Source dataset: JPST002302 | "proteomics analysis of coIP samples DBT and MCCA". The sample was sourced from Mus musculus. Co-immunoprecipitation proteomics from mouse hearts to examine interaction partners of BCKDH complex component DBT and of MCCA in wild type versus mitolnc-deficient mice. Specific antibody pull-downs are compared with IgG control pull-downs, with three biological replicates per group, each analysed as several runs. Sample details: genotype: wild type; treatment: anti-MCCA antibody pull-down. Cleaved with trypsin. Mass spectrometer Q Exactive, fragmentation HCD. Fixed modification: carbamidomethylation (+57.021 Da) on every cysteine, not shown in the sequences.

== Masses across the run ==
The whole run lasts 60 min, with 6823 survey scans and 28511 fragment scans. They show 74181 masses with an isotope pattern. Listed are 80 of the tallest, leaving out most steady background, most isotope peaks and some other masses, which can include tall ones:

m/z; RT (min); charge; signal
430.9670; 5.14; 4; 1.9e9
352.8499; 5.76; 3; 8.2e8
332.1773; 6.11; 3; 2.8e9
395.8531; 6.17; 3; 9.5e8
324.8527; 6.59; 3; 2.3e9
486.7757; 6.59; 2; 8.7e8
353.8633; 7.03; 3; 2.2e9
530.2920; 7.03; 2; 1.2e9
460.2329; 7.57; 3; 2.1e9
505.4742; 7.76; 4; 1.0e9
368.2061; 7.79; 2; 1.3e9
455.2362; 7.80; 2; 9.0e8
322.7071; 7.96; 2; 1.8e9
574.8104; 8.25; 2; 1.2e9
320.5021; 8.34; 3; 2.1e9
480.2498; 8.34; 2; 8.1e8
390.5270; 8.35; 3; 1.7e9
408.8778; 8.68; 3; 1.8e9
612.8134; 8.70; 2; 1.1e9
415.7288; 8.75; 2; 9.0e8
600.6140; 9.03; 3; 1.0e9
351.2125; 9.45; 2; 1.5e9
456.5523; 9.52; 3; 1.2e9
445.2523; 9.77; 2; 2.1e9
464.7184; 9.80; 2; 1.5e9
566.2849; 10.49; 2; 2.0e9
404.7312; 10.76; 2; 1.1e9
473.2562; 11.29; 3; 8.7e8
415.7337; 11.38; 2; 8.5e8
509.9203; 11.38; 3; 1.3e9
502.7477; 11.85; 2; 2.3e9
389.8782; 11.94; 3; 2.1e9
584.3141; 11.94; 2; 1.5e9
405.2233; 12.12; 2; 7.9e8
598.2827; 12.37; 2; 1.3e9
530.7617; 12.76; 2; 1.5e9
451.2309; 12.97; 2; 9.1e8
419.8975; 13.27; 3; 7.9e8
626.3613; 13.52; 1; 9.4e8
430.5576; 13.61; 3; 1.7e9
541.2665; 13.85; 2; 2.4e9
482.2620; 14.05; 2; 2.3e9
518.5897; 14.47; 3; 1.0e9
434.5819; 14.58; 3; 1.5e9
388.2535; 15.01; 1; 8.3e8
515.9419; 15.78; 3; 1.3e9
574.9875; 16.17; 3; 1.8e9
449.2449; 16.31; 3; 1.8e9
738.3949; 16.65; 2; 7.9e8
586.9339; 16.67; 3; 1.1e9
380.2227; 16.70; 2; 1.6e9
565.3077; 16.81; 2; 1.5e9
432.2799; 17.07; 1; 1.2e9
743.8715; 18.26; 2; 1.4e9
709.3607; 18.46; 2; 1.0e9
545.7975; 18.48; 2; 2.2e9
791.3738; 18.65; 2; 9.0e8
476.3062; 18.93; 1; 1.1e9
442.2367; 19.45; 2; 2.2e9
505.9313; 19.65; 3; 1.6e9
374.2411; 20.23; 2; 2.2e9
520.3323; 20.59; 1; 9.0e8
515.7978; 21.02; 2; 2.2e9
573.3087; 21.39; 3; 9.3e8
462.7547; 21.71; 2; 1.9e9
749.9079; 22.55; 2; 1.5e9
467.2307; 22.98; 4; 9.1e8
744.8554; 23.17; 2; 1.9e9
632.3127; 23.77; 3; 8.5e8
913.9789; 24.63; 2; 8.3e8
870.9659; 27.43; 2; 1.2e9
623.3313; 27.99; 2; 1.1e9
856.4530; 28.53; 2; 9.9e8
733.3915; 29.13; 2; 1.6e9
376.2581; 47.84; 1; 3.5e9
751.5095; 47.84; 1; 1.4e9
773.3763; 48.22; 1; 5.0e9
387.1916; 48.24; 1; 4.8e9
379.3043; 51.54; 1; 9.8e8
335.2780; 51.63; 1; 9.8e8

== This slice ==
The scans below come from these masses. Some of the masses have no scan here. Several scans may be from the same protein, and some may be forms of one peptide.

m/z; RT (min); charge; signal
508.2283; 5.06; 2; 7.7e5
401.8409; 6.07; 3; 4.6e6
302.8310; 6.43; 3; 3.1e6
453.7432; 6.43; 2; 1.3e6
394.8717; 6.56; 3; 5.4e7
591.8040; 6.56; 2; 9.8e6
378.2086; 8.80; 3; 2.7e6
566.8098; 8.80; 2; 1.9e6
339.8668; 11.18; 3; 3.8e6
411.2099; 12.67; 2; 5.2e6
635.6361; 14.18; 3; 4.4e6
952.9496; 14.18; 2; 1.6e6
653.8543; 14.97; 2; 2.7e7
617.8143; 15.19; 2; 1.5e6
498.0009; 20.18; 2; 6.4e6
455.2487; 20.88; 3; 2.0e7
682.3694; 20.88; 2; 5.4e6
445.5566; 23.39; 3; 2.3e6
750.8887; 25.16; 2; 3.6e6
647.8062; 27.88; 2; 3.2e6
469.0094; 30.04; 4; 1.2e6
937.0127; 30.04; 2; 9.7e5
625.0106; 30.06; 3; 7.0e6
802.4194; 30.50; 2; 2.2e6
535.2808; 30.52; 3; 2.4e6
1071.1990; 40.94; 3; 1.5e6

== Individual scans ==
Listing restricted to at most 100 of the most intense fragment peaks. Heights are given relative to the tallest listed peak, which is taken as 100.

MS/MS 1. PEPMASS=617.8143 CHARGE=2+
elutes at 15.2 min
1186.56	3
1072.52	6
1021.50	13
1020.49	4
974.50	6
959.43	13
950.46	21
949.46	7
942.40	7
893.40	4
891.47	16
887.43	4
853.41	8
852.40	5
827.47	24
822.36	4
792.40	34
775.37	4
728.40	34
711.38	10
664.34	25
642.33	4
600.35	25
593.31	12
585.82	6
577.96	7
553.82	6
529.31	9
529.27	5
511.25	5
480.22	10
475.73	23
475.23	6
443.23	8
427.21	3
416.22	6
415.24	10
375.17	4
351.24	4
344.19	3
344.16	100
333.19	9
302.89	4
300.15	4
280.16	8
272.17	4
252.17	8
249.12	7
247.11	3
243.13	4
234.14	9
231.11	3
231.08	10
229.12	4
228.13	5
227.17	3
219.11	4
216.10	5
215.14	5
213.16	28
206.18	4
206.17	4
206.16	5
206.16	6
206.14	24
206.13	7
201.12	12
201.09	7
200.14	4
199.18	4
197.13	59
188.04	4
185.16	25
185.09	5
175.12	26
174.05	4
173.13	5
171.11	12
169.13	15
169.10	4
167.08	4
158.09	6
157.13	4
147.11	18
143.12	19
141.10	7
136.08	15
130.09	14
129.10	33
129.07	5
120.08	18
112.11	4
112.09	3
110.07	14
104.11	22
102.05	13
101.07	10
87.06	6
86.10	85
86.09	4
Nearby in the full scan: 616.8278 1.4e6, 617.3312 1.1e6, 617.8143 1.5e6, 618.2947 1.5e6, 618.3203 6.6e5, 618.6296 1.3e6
Marked peaks: {"imm. L/I": 86.10, "imm. Q": 101.07, "imm. R-17": 112.09, "y1-17": 158.09, "y1": 175.12, "y3": 333.19, "b3": 344.16, "a4": 415.24, "y4-64": 416.22, "b4": 443.23, "y4": 480.22, "p-64(2+)": 585.82, "y5": 593.31, "y6-64": 600.35, "b6": 642.33, "y6": 664.34, "y7-64": 728.40, "y7-17": 775.37, "y7": 792.40, "y8-64": 827.47, "y8": 891.47}
Top candidate: [Acetyl]-LGMVQAIM[Oxidation]SAR (confidence 0.60)

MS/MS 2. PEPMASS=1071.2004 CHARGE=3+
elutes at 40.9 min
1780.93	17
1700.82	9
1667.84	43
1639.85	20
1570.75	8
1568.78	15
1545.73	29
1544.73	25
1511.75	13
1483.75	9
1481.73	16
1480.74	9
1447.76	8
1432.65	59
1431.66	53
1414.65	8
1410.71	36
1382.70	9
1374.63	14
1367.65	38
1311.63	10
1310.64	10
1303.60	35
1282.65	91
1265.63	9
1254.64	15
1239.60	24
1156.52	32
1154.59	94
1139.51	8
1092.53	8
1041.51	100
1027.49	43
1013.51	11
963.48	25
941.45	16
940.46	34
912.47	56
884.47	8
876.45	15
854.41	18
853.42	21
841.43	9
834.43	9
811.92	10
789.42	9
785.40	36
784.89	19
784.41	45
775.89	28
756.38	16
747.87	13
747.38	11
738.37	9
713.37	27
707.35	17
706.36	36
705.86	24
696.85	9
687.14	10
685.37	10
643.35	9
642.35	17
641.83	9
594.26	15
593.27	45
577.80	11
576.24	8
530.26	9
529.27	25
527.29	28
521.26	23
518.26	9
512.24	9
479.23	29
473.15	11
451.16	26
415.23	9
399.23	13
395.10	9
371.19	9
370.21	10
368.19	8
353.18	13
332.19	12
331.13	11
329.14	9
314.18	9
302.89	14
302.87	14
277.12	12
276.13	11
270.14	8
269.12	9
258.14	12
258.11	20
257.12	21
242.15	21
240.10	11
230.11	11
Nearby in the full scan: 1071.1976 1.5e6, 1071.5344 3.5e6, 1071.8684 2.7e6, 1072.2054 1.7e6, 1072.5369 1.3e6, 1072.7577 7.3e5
Marked peaks: {"QT internal": 230.11, "EQ-18 internal": 240.10, "LQ internal": 242.15, "QQ internal": 257.12, "EQ internal": 258.11, "TGV internal": 258.14, "GAF internal": 276.13, "FE internal": 277.12, "y3-18": 314.18, "AQE internal": 329.14, "y3": 332.19, "LEQ-18 internal": 353.18, "LQQ internal": 370.21, "LEQ internal": 371.19, "b3": 399.23, "y4-64": 415.23, "y4": 479.23, "b8(2+)": 521.26, "b4": 527.29, "y5-64": 529.27, "y5-17": 576.24, "b9(2+)": 577.80, "y5": 593.27, "b10(2+)": 641.83, "y6-64": 642.35, "a5": 685.37, "b11-18(2+)": 696.85, "b11(2+)": 705.86, "y6": 706.36, "b5": 713.37, "b12-18(2+)": 747.38, "b12-17(2+)": 747.87, "b12(2+)": 756.38, "b13-18(2+)": 775.89, "b6": 784.41, "b13(2+)": 784.89, "y7-64": 789.42, "b14(2+)": 834.43, "y7": 853.42, "y8-64": 876.45, "a7": 884.47, "b7": 912.47, "y8": 940.46, "y9-64": 963.48, "a8": 1013.51, "y9": 1027.49, "b8": 1041.51, "y10-64": 1092.53, "y10-17": 1139.51, "b9": 1154.59, "y10": 1156.52, "y11-64": 1239.60, "b10-17": 1265.63, "b10": 1282.65, "y11": 1303.60, "y12-64": 1310.64, "y12-64 iso1": 1311.63, "y13-64": 1367.65, "y12": 1374.63, "b11": 1410.71, "y13": 1431.66, "y13 iso1": 1432.65, "y14-64": 1480.74, "a12": 1483.75, "b12": 1511.75, "y14": 1544.73, "y14 iso1": 1545.73, "b13": 1568.78, "a14": 1639.85, "b14": 1667.84, "y16": 1700.82, "b15": 1780.93}
Top candidate: RLEQWAQELQQTGVLGAFESSFLNM[Oxidation]QGK (confidence 0.99)

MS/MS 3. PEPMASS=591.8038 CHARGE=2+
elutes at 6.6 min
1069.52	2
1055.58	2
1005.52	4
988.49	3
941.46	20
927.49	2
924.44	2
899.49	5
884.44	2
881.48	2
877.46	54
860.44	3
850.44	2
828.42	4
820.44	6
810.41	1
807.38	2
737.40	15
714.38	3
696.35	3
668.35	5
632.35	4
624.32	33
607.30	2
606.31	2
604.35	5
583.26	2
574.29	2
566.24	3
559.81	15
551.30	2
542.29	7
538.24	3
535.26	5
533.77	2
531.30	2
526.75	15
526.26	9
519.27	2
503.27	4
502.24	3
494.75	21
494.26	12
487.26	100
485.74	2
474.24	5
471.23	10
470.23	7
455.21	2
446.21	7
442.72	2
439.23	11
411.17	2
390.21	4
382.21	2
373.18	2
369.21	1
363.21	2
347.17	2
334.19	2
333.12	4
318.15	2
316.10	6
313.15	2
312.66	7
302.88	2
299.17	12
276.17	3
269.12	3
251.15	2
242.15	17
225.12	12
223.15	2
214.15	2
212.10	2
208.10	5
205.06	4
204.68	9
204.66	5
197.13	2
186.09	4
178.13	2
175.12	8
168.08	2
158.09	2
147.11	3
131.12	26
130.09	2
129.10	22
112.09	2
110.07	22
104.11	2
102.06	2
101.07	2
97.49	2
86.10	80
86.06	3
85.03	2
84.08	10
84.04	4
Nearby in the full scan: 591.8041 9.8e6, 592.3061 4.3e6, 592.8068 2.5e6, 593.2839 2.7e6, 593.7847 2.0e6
Marked peaks: {"imm. Q-17": 84.04, "imm. L/I": 86.10, "imm. Q": 101.07, "imm. H": 110.07, "imm. R-17": 112.09, "y1-17": 158.09, "y1": 175.12, "QG internal": 186.09, "GM[Oxidation] internal": 205.06, "PN internal": 212.10, "a2": 214.15, "LH-28 internal": 223.15, "b2-17": 225.12, "b2": 242.15, "LH internal": 251.15, "y2": 276.17, "b3": 299.17, "y5(2+)": 312.66, "PNT internal": 313.15, "GM[Oxidation]L internal": 318.15, "QGM[Oxidation] internal": 333.12, "y6(2+)": 369.21, "y3-17": 373.18, "b4-64": 382.21, "y3": 390.21, "y8-64(2+)": 439.23, "y7(2+)": 442.72, "b4": 446.21, "GM[Oxidation]LH internal": 455.21, "y4-17": 470.23, "y8(2+)": 471.23, "y4": 487.26, "y9-64(2+)": 503.27, "y9-18(2+)": 526.26, "y9-17(2+)": 526.75, "y9(2+)": 535.26, "p-64(2+)": 559.81, "y5-18": 606.31, "y5-17": 607.30, "y5": 624.32, "b6-64": 632.35, "a6": 668.35, "b6": 696.35, "y6": 737.40, "y7-64": 820.44, "y8-64": 877.46, "y7": 884.44, "y8-17": 924.44, "y8": 941.46, "y9-64": 1005.52, "y9": 1069.52}
Top candidate: IQGM[Oxidation]LHPNTR (confidence 0.99)

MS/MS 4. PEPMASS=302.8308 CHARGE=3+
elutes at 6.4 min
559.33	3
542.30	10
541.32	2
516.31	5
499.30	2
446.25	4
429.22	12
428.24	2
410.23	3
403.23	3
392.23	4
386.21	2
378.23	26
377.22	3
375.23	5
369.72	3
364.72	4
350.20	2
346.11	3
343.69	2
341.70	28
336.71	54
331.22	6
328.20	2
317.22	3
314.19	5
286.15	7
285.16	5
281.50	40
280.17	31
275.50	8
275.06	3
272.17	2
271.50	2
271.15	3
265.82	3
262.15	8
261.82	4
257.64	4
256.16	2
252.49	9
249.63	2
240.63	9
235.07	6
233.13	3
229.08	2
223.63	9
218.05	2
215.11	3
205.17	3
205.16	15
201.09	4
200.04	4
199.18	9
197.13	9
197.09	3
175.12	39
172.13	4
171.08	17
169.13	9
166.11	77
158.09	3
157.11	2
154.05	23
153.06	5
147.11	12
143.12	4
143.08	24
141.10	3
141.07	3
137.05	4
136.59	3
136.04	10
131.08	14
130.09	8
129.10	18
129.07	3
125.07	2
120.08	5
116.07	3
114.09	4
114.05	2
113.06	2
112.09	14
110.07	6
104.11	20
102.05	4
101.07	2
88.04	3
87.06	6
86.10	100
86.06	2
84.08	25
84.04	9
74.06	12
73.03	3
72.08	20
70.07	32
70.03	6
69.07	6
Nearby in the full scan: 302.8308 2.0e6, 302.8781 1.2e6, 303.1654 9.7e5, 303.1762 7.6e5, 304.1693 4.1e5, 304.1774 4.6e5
Marked peaks: {"imm. L/I": 86.10, "imm. D": 88.04, "imm. R-17": 112.09, "y1-18": 157.11, "y1-17": 158.09, "y2(2+)": 166.11, "b2-64": 171.08, "y1": 175.12, "y3-17(2+)": 215.11, "y3(2+)": 223.63, "b2": 235.07, "y4(2+)": 280.17, "p-64(3+)": 281.50, "y2-17": 314.19, "y5-17(2+)": 328.20, "y2": 331.22, "y5(2+)": 336.71, "y6-64(2+)": 378.23, "y6(2+)": 410.23, "y3-18": 428.24, "y3-17": 429.22, "y3": 446.25, "y4-18": 541.32, "y4-17": 542.30, "y4": 559.33}
Top candidate: SM[Oxidation]IIDRR (confidence 0.99)

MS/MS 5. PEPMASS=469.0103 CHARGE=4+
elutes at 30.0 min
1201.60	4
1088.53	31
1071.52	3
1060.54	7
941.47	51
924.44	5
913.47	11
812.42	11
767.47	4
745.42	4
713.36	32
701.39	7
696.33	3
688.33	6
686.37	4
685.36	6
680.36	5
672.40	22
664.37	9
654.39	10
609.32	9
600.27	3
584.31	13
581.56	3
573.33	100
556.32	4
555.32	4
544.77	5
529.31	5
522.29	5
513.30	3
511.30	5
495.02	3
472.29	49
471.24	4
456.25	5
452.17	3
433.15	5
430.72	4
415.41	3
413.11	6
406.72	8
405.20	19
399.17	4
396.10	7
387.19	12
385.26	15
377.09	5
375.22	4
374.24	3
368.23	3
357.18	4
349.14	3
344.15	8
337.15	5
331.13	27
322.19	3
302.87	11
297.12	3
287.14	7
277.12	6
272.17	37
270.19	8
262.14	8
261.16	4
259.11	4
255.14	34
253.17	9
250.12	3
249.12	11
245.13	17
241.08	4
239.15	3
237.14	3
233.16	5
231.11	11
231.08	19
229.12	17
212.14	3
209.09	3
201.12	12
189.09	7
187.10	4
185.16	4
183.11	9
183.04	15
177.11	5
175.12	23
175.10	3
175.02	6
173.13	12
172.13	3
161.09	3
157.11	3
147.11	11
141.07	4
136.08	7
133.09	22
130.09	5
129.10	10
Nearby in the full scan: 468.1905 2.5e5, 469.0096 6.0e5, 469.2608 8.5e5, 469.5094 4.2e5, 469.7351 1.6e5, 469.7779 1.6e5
Marked peaks: {"y1-18": 157.11, "TS-28 internal": 161.09, "VT-28 internal": 173.13, "y1": 175.12, "VT-18 internal": 183.11, "TS internal": 189.09, "VT internal": 201.12, "EV internal": 229.12, "FL-28 internal": 233.16, "EF-28 internal": 249.12, "b2-17": 253.17, "y2-17": 255.14, "EF-18 internal": 259.11, "FL internal": 261.16, "b2": 270.19, "y2": 272.17, "EF internal": 277.12, "b6(2+)": 357.18, "y3-17": 368.23, "y3": 385.26, "b7(2+)": 406.72, "b4": 456.25, "b8(2+)": 471.24, "y4": 472.29, "y9-18(2+)": 522.29, "b9(2+)": 544.77, "y5-18": 555.32, "a5": 556.32, "y5": 573.33, "b5": 584.31, "y6-18": 654.39, "y6": 672.40, "a6": 685.36, "b6-17": 696.33, "b6": 713.36, "y7-18": 767.47, "b7": 812.42, "a8": 913.47, "b8-17": 924.44, "b8": 941.47, "a9": 1060.54, "b9": 1088.53}
Top candidate: LREGQEVEFLVTSLPR (confidence 0.99)

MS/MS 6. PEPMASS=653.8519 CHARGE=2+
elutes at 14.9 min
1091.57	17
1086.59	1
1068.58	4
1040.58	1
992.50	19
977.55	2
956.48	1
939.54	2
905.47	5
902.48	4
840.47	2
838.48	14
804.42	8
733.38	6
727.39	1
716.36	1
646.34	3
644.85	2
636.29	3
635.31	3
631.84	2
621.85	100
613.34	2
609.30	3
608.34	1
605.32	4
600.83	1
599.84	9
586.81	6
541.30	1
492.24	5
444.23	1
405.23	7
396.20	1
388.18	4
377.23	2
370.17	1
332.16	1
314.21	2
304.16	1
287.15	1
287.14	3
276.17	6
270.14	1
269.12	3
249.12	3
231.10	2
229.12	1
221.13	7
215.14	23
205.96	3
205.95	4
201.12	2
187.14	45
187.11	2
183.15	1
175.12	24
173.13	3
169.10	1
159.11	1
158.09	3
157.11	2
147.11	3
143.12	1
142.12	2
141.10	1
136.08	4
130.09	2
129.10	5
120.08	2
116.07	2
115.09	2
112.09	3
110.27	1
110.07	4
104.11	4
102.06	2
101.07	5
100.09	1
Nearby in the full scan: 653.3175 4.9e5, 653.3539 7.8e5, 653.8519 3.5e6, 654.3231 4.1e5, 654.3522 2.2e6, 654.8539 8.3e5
Marked peaks: {"imm. Q": 101.07, "imm. E": 102.06, "imm. R-17": 112.09, "y1-18": 157.11, "y1-17": 158.09, "VS-28 internal": 159.11, "VS-18 internal": 169.10, "IS-28 internal": 173.13, "y1": 175.12, "VS internal": 187.11, "a2": 187.14, "IS internal": 201.12, "b2": 215.14, "ET internal": 231.10, "y2": 276.17, "b3": 314.21, "y3-17": 388.18, "y8-18(2+)": 444.23, "y4": 492.24, "y5": 605.32, "y6-17": 716.36, "y6": 733.38, "y7": 804.42, "y8": 905.47, "y9": 992.50, "y10": 1091.57}
Top candidate: TIVSTAQISETR as its M+1 isotope (confidence 0.90)

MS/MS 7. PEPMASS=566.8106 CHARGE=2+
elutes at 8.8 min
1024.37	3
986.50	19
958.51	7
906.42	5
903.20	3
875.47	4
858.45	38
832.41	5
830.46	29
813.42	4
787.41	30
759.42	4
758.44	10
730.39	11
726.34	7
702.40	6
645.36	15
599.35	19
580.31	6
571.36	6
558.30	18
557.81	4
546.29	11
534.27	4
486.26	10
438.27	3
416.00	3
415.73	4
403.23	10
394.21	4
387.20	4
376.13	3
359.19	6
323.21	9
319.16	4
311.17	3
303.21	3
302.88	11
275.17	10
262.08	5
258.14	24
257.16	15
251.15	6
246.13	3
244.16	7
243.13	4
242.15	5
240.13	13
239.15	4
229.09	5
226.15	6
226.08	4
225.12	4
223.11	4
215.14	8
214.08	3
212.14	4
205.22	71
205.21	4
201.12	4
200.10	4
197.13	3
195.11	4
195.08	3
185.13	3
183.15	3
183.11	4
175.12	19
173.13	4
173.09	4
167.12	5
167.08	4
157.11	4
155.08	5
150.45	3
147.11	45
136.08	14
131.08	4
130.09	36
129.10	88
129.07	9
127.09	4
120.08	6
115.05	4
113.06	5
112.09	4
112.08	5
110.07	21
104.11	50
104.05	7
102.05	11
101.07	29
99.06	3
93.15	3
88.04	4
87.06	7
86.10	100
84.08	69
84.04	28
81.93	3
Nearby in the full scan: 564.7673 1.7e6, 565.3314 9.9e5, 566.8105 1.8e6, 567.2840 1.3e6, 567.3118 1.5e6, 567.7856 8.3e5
Marked peaks: {"imm. E-18": 84.04, "imm. K-17": 84.08, "imm. L/I": 86.10, "imm. Q": 101.07, "imm. E": 102.05, "imm. M": 104.05, "imm. R-17": 112.09, "y1-18": 129.10, "y1-17": 130.09, "y1": 147.11, "y2-18": 257.16, "y2-17": 258.14, "y2": 275.17, "b3": 387.20, "b7(2+)": 394.21, "y4": 403.23, "b4": 486.26, "y5": 534.27, "p-18(2+)": 557.81, "p-17(2+)": 558.30, "a5": 571.36, "b5": 599.35, "a6": 702.40, "b6": 730.39, "a7": 759.42, "b7": 787.41, "a8": 830.46, "b8": 858.45, "y8": 875.47, "y9-18": 958.51, "b9": 986.50}
Top candidate: RTEVLMGAQK (confidence 0.99)

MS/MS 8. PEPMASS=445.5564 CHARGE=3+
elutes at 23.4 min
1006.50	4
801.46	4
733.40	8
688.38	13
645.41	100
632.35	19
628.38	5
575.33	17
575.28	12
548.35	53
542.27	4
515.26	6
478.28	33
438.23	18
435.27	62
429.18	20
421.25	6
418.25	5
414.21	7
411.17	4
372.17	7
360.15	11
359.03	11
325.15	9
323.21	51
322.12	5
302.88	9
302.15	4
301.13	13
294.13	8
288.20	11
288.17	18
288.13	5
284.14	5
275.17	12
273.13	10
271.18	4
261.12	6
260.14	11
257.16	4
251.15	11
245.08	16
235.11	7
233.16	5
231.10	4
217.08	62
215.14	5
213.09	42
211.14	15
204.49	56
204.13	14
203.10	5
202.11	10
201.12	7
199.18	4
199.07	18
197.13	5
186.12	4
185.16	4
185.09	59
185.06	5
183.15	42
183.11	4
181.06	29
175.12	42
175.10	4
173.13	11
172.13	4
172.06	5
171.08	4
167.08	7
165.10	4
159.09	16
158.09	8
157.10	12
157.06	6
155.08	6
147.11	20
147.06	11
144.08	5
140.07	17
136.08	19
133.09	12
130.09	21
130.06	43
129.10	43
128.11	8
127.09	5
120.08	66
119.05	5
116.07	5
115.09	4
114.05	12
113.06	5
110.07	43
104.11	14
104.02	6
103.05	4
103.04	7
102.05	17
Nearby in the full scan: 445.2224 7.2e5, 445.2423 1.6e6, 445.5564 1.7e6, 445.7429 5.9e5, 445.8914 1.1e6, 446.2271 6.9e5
Marked peaks: {"a1": 102.05, "imm. F": 120.08, "y1-17": 158.09, "imm. W": 159.09, "y1": 175.12, "a2": 203.10, "b2-18": 213.09, "b2": 231.10, "y2-17": 257.16, "y5(2+)": 288.17, "y3": 421.25, "y4": 478.28, "y6": 632.35, "y7": 733.40, "y9": 1006.50}
Top candidate: ETPSWTGPGFVR as its M+1 isotope (confidence 0.99)

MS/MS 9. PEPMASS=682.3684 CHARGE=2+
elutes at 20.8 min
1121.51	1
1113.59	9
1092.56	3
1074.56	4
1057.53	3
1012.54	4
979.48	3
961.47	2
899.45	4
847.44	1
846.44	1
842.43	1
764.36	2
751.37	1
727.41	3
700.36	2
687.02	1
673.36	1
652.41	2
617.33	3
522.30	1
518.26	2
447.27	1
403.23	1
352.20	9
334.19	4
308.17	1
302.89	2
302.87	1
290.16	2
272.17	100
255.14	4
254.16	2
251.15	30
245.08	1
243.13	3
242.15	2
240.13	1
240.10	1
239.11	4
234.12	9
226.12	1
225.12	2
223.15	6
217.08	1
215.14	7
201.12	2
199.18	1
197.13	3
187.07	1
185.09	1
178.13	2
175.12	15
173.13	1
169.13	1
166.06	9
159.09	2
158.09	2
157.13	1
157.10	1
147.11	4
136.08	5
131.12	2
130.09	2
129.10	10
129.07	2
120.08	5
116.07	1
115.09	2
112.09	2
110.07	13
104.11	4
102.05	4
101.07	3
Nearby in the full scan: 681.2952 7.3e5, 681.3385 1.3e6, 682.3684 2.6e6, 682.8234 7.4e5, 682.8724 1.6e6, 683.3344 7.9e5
Marked peaks: {"imm. H": 110.07, "imm. R-17": 112.09, "y1-17": 158.09, "y1": 175.12, "TL-18 internal": 197.13, "TL internal": 215.14, "a2": 223.15, "HT internal": 239.11, "b2": 251.15, "y2-18": 254.16, "y2-17": 255.14, "y2": 272.17, "b3-18": 334.19, "b3": 352.20, "b4-18": 447.27, "b5": 522.30, "p-18(2+)": 673.36, "y6": 727.41, "b7": 751.37, "y7": 842.43, "b8-18": 846.44, "b8-17": 847.44, "y8": 899.45, "y9": 1012.54, "b10-18": 1074.56, "b10": 1092.56, "y10": 1113.59}
Top candidate: LHTLGDNLLDPR (confidence 0.99)

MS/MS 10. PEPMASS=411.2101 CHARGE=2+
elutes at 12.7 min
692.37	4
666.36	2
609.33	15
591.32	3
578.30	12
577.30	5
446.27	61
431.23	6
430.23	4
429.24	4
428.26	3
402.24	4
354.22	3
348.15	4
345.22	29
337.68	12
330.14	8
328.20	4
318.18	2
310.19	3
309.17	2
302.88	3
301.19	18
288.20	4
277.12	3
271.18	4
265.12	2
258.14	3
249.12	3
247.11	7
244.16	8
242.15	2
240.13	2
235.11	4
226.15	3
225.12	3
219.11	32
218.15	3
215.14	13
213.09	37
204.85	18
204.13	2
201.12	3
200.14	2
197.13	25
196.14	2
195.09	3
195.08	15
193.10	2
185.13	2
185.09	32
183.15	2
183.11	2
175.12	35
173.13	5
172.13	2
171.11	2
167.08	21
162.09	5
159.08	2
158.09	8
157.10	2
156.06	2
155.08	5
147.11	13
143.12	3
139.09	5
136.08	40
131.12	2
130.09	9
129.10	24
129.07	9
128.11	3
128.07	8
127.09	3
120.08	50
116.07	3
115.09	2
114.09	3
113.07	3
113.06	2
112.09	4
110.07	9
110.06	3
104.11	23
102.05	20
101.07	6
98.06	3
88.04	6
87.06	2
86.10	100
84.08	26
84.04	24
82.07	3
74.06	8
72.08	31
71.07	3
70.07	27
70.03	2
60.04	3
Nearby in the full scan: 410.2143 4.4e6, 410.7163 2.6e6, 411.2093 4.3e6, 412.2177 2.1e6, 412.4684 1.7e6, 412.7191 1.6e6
Marked peaks: {"imm. T": 74.06, "imm. E-18": 84.04, "imm. L/I": 86.10, "imm. E": 102.05, "imm. R-17": 112.09, "a1": 128.07, "imm. Y": 136.08, "b1": 156.06, "y1-17": 158.09, "y1": 175.12, "a2": 185.09, "b2-18": 195.08, "b2": 213.09, "y2-17": 271.18, "y2": 288.20, "y3-17": 328.20, "y3": 345.22, "a3": 348.15, "y4-18": 428.26, "y4-17": 429.24, "y4": 446.27, "y5-18": 591.32, "y5": 609.33, "y6": 666.36}
Top candidate: [Delta:H(2)C(2)]-EGYTGLR (confidence 0.85)

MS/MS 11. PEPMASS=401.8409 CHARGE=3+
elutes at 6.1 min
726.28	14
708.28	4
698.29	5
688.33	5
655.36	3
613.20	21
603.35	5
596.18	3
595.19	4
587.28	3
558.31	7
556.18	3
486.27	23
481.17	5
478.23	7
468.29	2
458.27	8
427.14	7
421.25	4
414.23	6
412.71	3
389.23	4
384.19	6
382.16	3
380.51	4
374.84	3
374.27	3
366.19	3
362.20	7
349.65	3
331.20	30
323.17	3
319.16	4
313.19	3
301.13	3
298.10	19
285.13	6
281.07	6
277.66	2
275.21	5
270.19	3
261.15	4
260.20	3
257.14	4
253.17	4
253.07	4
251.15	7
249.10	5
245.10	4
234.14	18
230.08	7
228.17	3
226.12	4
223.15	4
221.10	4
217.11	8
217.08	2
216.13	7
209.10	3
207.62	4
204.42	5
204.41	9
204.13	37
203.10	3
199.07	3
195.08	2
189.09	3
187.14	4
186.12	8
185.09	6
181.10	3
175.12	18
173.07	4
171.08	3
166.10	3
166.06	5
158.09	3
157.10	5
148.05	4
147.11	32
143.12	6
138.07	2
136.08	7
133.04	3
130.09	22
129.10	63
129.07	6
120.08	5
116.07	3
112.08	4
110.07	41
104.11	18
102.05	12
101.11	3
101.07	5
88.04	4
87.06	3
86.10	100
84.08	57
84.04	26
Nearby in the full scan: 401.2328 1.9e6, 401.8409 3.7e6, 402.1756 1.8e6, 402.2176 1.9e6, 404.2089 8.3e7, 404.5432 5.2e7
Marked peaks: {"imm. E-18": 84.04, "imm. K-17": 84.08, "imm. L/I": 86.10, "imm. K": 101.11, "imm. E": 102.05, "imm. H": 110.07, "y1-18": 129.10, "y1-17": 130.09, "a1": 133.04, "y1": 147.11, "y3-18(2+)": 157.10, "y3(2+)": 166.10, "y2-18": 216.13, "y2": 234.14, "b2": 298.10, "y3-18": 313.19, "y3": 331.20, "p-64(3+)": 380.51, "y4-64": 414.23, "b3": 427.14, "y4": 478.23, "b4": 556.18, "b5-18": 595.19, "b5": 613.20, "a6": 698.29, "b6-18": 708.28, "b6": 726.28}
Top candidate: CHEEGLM[Oxidation]PSK (confidence 0.99)

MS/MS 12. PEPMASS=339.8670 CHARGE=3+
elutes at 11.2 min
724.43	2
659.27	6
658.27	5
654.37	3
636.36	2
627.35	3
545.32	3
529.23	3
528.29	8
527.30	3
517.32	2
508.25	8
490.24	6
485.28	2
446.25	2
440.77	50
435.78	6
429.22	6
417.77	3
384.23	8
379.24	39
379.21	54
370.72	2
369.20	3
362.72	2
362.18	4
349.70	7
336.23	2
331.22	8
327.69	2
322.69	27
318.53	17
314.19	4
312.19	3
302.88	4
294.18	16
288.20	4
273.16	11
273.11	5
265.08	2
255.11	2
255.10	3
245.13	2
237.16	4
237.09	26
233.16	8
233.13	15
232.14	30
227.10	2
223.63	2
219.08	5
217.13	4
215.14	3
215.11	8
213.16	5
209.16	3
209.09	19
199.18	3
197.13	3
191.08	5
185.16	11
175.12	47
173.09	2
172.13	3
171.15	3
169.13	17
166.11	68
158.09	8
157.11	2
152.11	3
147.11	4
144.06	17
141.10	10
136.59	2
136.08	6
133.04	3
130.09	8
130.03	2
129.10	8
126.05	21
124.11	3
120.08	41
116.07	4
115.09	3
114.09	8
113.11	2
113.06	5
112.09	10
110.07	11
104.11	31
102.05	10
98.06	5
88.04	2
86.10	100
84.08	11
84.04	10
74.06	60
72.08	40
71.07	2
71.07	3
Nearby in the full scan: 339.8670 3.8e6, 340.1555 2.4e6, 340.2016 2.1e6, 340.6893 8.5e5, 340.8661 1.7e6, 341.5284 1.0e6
Marked peaks: {"imm. V": 72.08, "imm. L/I": 86.10, "imm. D": 88.04, "imm. R-17": 112.09, "y1-18": 157.11, "y1-17": 158.09, "y2(2+)": 166.11, "y1": 175.12, "b2-64": 197.13, "y3-17(2+)": 215.11, "y3(2+)": 223.63, "a2": 233.13, "y4(2+)": 273.16, "y2-17": 314.19, "p-64(3+)": 318.53, "y5(2+)": 322.69, "y2": 331.22, "y6-17(2+)": 370.72, "y6(2+)": 379.24, "y3-17": 429.22, "y7(2+)": 435.78, "y3": 446.25, "y4-18": 527.30, "y4-17": 528.29, "y4": 545.32, "y5-17": 627.35}
Top candidate: M[Oxidation]ILVVDRR (confidence 0.99)

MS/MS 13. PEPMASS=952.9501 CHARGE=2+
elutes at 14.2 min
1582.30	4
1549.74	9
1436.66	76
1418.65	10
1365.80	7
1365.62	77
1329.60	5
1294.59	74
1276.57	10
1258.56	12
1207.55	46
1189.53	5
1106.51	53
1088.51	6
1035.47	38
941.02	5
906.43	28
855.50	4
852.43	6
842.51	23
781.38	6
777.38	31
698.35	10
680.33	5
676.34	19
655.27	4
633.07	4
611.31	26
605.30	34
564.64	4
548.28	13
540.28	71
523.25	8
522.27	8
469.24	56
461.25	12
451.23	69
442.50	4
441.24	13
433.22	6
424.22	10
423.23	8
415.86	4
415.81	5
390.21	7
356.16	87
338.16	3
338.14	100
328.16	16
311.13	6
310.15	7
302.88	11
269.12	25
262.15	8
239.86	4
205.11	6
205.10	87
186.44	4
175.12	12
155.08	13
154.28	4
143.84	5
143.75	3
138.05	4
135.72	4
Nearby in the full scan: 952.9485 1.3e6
Marked peaks: {"b2": 155.08, "y1": 175.12, "y2": 262.15, "b3": 269.12, "a4": 328.16, "b4-18": 338.14, "b4": 356.16, "y3": 390.21, "a5": 441.24, "b5-18": 451.23, "y4": 461.25, "b5": 469.24, "b6-18": 522.27, "b6-17": 523.25, "b6": 540.28, "y5": 548.28, "y6": 605.30, "b7": 611.31, "y7": 676.34, "b8-18": 680.33, "b8": 698.35, "y8": 777.38, "b9-18": 781.38, "y9": 906.43, "y10": 1035.47, "y11": 1106.51, "y12": 1207.55, "y13-18": 1276.57, "y13": 1294.59, "y14": 1365.62, "y15-18": 1418.65, "y15": 1436.66, "y16": 1549.74}
Top candidate: [Delta:H(2)C(2)]-AGNSLAASTAEETAGSAQSR (confidence 0.85)

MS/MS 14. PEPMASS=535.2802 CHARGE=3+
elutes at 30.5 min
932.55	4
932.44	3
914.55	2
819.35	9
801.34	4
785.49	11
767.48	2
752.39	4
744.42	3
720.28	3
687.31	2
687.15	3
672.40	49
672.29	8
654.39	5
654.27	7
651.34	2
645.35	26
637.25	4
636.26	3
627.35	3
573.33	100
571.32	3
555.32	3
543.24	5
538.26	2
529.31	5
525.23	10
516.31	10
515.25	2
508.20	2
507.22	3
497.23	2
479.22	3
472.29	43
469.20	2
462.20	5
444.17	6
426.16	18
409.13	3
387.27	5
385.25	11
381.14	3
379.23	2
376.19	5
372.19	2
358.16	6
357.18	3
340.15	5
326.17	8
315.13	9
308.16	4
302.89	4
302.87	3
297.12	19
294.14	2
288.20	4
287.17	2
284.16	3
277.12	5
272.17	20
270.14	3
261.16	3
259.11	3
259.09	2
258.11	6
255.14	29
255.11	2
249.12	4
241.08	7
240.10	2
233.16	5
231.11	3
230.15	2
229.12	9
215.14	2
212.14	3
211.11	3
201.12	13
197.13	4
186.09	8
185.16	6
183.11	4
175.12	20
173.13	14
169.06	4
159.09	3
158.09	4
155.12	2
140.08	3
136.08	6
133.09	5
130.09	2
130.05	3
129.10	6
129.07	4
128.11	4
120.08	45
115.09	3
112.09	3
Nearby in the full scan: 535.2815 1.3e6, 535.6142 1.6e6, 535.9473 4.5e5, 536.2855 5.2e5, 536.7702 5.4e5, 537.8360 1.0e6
Against scan 5, this peptide measures about 269.19 Da lighter. Shared peaks include that scan's y1, y2, y3, y4, y5 and y6. Moved by the same mass: that scan's b5 to 315.13 (b3 here), b6 to 444.17 (b4 here), b7 to 543.24 (b5 here), b8 to 672.29 (b6 here), b9 to 819.35 (b7 here).
Marked peaks: {"imm. R-17": 112.09, "imm. F": 120.08, "y1-17": 158.09, "b2-18": 169.06, "VT-28 internal": 173.13, "y1": 175.12, "VT-18 internal": 183.11, "GQ internal": 186.09, "VT internal": 201.12, "EV-18 internal": 211.11, "EV internal": 229.12, "FL-28 internal": 233.16, "QE-18 internal": 240.10, "EF-28 internal": 249.12, "y2-17": 255.14, "QE internal": 258.11, "EF-18 internal": 259.11, "FL internal": 261.16, "y2": 272.17, "EF internal": 277.12, "y5(2+)": 287.17, "b3-18": 297.12, "b3": 315.13, "EVE-18 internal": 340.15, "QEV internal": 357.18, "EVE internal": 358.16, "VEF internal": 376.19, "y3": 385.25, "b4-18": 426.16, "b4": 444.17, "y4": 472.29, "a5": 515.25, "b5-18": 525.23, "b5": 543.24, "y5-18": 555.32, "y5": 573.33, "y11(2+)": 645.35, "b6-18": 654.27, "y6-18": 654.39, "b6": 672.29, "y6": 672.40, "y7-18": 767.48, "y7": 785.49, "b7-18": 801.34, "b7": 819.35, "y8-18": 914.55, "b8": 932.44, "y8": 932.55}
Top candidate: EGQEVEFLVTSLPR (confidence 0.98)

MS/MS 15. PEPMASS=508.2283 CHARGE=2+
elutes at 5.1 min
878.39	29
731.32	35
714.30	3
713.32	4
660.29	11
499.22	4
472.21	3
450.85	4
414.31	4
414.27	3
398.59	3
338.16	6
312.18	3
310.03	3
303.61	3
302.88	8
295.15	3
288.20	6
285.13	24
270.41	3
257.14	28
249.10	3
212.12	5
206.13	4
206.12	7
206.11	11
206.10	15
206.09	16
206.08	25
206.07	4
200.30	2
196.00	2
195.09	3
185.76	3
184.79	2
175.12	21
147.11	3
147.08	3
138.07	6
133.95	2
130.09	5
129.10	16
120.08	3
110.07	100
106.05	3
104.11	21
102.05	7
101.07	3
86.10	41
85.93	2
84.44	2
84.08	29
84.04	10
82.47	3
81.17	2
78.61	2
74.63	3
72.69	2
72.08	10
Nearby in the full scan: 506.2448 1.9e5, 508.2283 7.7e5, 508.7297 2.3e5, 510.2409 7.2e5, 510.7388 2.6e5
Marked peaks: {"imm. H": 110.07, "imm. F": 120.08, "y1": 175.12, "a2": 257.14, "b2": 285.13, "y2-17": 295.15, "y2": 312.18, "b3-18": 338.16, "y3": 472.21, "p-18(2+)": 499.22, "y5": 660.29, "y6-18": 713.32, "y6-17": 714.30, "y6": 731.32, "y7": 878.39}
Top candidate: HFATSCHR (confidence 0.99)

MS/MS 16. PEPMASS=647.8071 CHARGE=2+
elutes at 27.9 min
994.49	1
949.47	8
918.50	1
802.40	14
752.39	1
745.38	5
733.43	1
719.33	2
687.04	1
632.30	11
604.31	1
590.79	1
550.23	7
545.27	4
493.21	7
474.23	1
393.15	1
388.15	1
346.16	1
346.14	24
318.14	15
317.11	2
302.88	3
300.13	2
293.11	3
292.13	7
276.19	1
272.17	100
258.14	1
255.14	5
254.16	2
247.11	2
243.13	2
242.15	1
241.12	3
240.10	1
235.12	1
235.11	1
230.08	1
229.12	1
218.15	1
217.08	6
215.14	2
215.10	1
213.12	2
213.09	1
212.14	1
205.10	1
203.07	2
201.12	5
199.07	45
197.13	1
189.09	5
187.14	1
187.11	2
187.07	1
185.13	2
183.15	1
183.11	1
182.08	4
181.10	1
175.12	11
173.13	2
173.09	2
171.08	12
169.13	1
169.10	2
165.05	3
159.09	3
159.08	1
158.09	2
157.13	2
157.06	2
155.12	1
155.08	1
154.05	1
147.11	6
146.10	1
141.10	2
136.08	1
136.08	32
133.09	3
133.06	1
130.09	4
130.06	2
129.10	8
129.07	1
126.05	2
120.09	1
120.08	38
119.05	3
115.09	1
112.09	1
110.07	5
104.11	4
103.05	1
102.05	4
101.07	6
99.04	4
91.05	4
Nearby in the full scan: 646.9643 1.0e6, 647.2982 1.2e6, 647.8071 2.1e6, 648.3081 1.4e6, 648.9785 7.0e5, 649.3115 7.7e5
Marked peaks: {"imm. R-17": 112.09, "imm. F": 120.08, "y1-17": 158.09, "SA internal": 159.08, "a2": 171.08, "LS-28 internal": 173.13, "y1": 175.12, "LS-18 internal": 183.11, "b2": 199.07, "LS internal": 201.12, "SD internal": 203.07, "GF internal": 205.10, "DP internal": 213.09, "y2-18": 254.16, "y2-17": 255.14, "GLS internal": 258.14, "y2": 272.17, "a3": 318.14, "b3": 346.14, "y4": 474.23, "b4": 493.21, "y5": 545.27, "b5": 550.23, "y6": 632.30, "y7": 745.38, "y8": 802.40, "y9": 949.47}
Top candidate: [Delta:H(2)C(2)]-DGFFGLSASDPR (confidence 0.90)

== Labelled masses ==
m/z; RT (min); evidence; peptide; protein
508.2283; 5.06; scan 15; HFATSCHR; Lamb2
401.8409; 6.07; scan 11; CHEEGLM[Oxidation]PSK; Lamb2
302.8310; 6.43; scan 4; SM[Oxidation]IIDRR; Plec
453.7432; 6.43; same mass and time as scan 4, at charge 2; SM[Oxidation]IIDRR; Plec
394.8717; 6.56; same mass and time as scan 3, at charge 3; IQGM[Oxidation]LHPNTR; Lamb2
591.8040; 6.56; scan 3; IQGM[Oxidation]LHPNTR; Lamb2
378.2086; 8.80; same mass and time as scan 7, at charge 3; RTEVLMGAQK; Lamb2
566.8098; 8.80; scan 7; RTEVLMGAQK; Lamb2
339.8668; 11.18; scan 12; M[Oxidation]ILVVDRR; Lama4
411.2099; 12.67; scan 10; [Delta:H(2)C(2)]-EGYTGLR; Lamb2
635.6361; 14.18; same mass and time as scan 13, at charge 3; [Delta:H(2)C(2)]-AGNSLAASTAEETAGSAQSR; Lamb2
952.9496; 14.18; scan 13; [Delta:H(2)C(2)]-AGNSLAASTAEETAGSAQSR; Lamb2
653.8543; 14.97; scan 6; TIVSTAQISETR as its M+1 isotope; Ttn
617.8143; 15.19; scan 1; [Acetyl]-LGMVQAIM[Oxidation]SAR (uncertain); Lamb2, if the peptide is right
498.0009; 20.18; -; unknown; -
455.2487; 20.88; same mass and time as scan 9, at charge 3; LHTLGDNLLDPR; Lamb2
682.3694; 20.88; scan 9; LHTLGDNLLDPR; Lamb2
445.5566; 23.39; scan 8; ETPSWTGPGFVR as its M+1 isotope; Lamb2
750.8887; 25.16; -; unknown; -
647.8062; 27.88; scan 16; [Delta:H(2)C(2)]-DGFFGLSASDPR; Lamb2
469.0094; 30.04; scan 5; LREGQEVEFLVTSLPR; Lamb2
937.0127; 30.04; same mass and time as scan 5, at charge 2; LREGQEVEFLVTSLPR; Lamb2
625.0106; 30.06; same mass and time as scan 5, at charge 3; LREGQEVEFLVTSLPR; Lamb2
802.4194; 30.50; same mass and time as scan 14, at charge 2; EGQEVEFLVTSLPR; Lamb2
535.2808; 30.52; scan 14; EGQEVEFLVTSLPR; Lamb2
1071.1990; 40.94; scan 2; RLEQWAQELQQTGVLGAFESSFLNM[Oxidation]QGK; Lamb2

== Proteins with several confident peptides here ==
- Scans 2, 3, 5, 7, 8, 9, 10, 11, 13, 14, 15 and 16: 12 peptides of Laminin subunit beta-2 (Lamb2, Q61292). These scans cover residues 255-266, 457-468, 593-620, 667-676, 750-759, 939-946, 959-965, 1211-1238, 1368-1377 and 1676-1695 of its 1799 residues. Scan 1 may belong here too.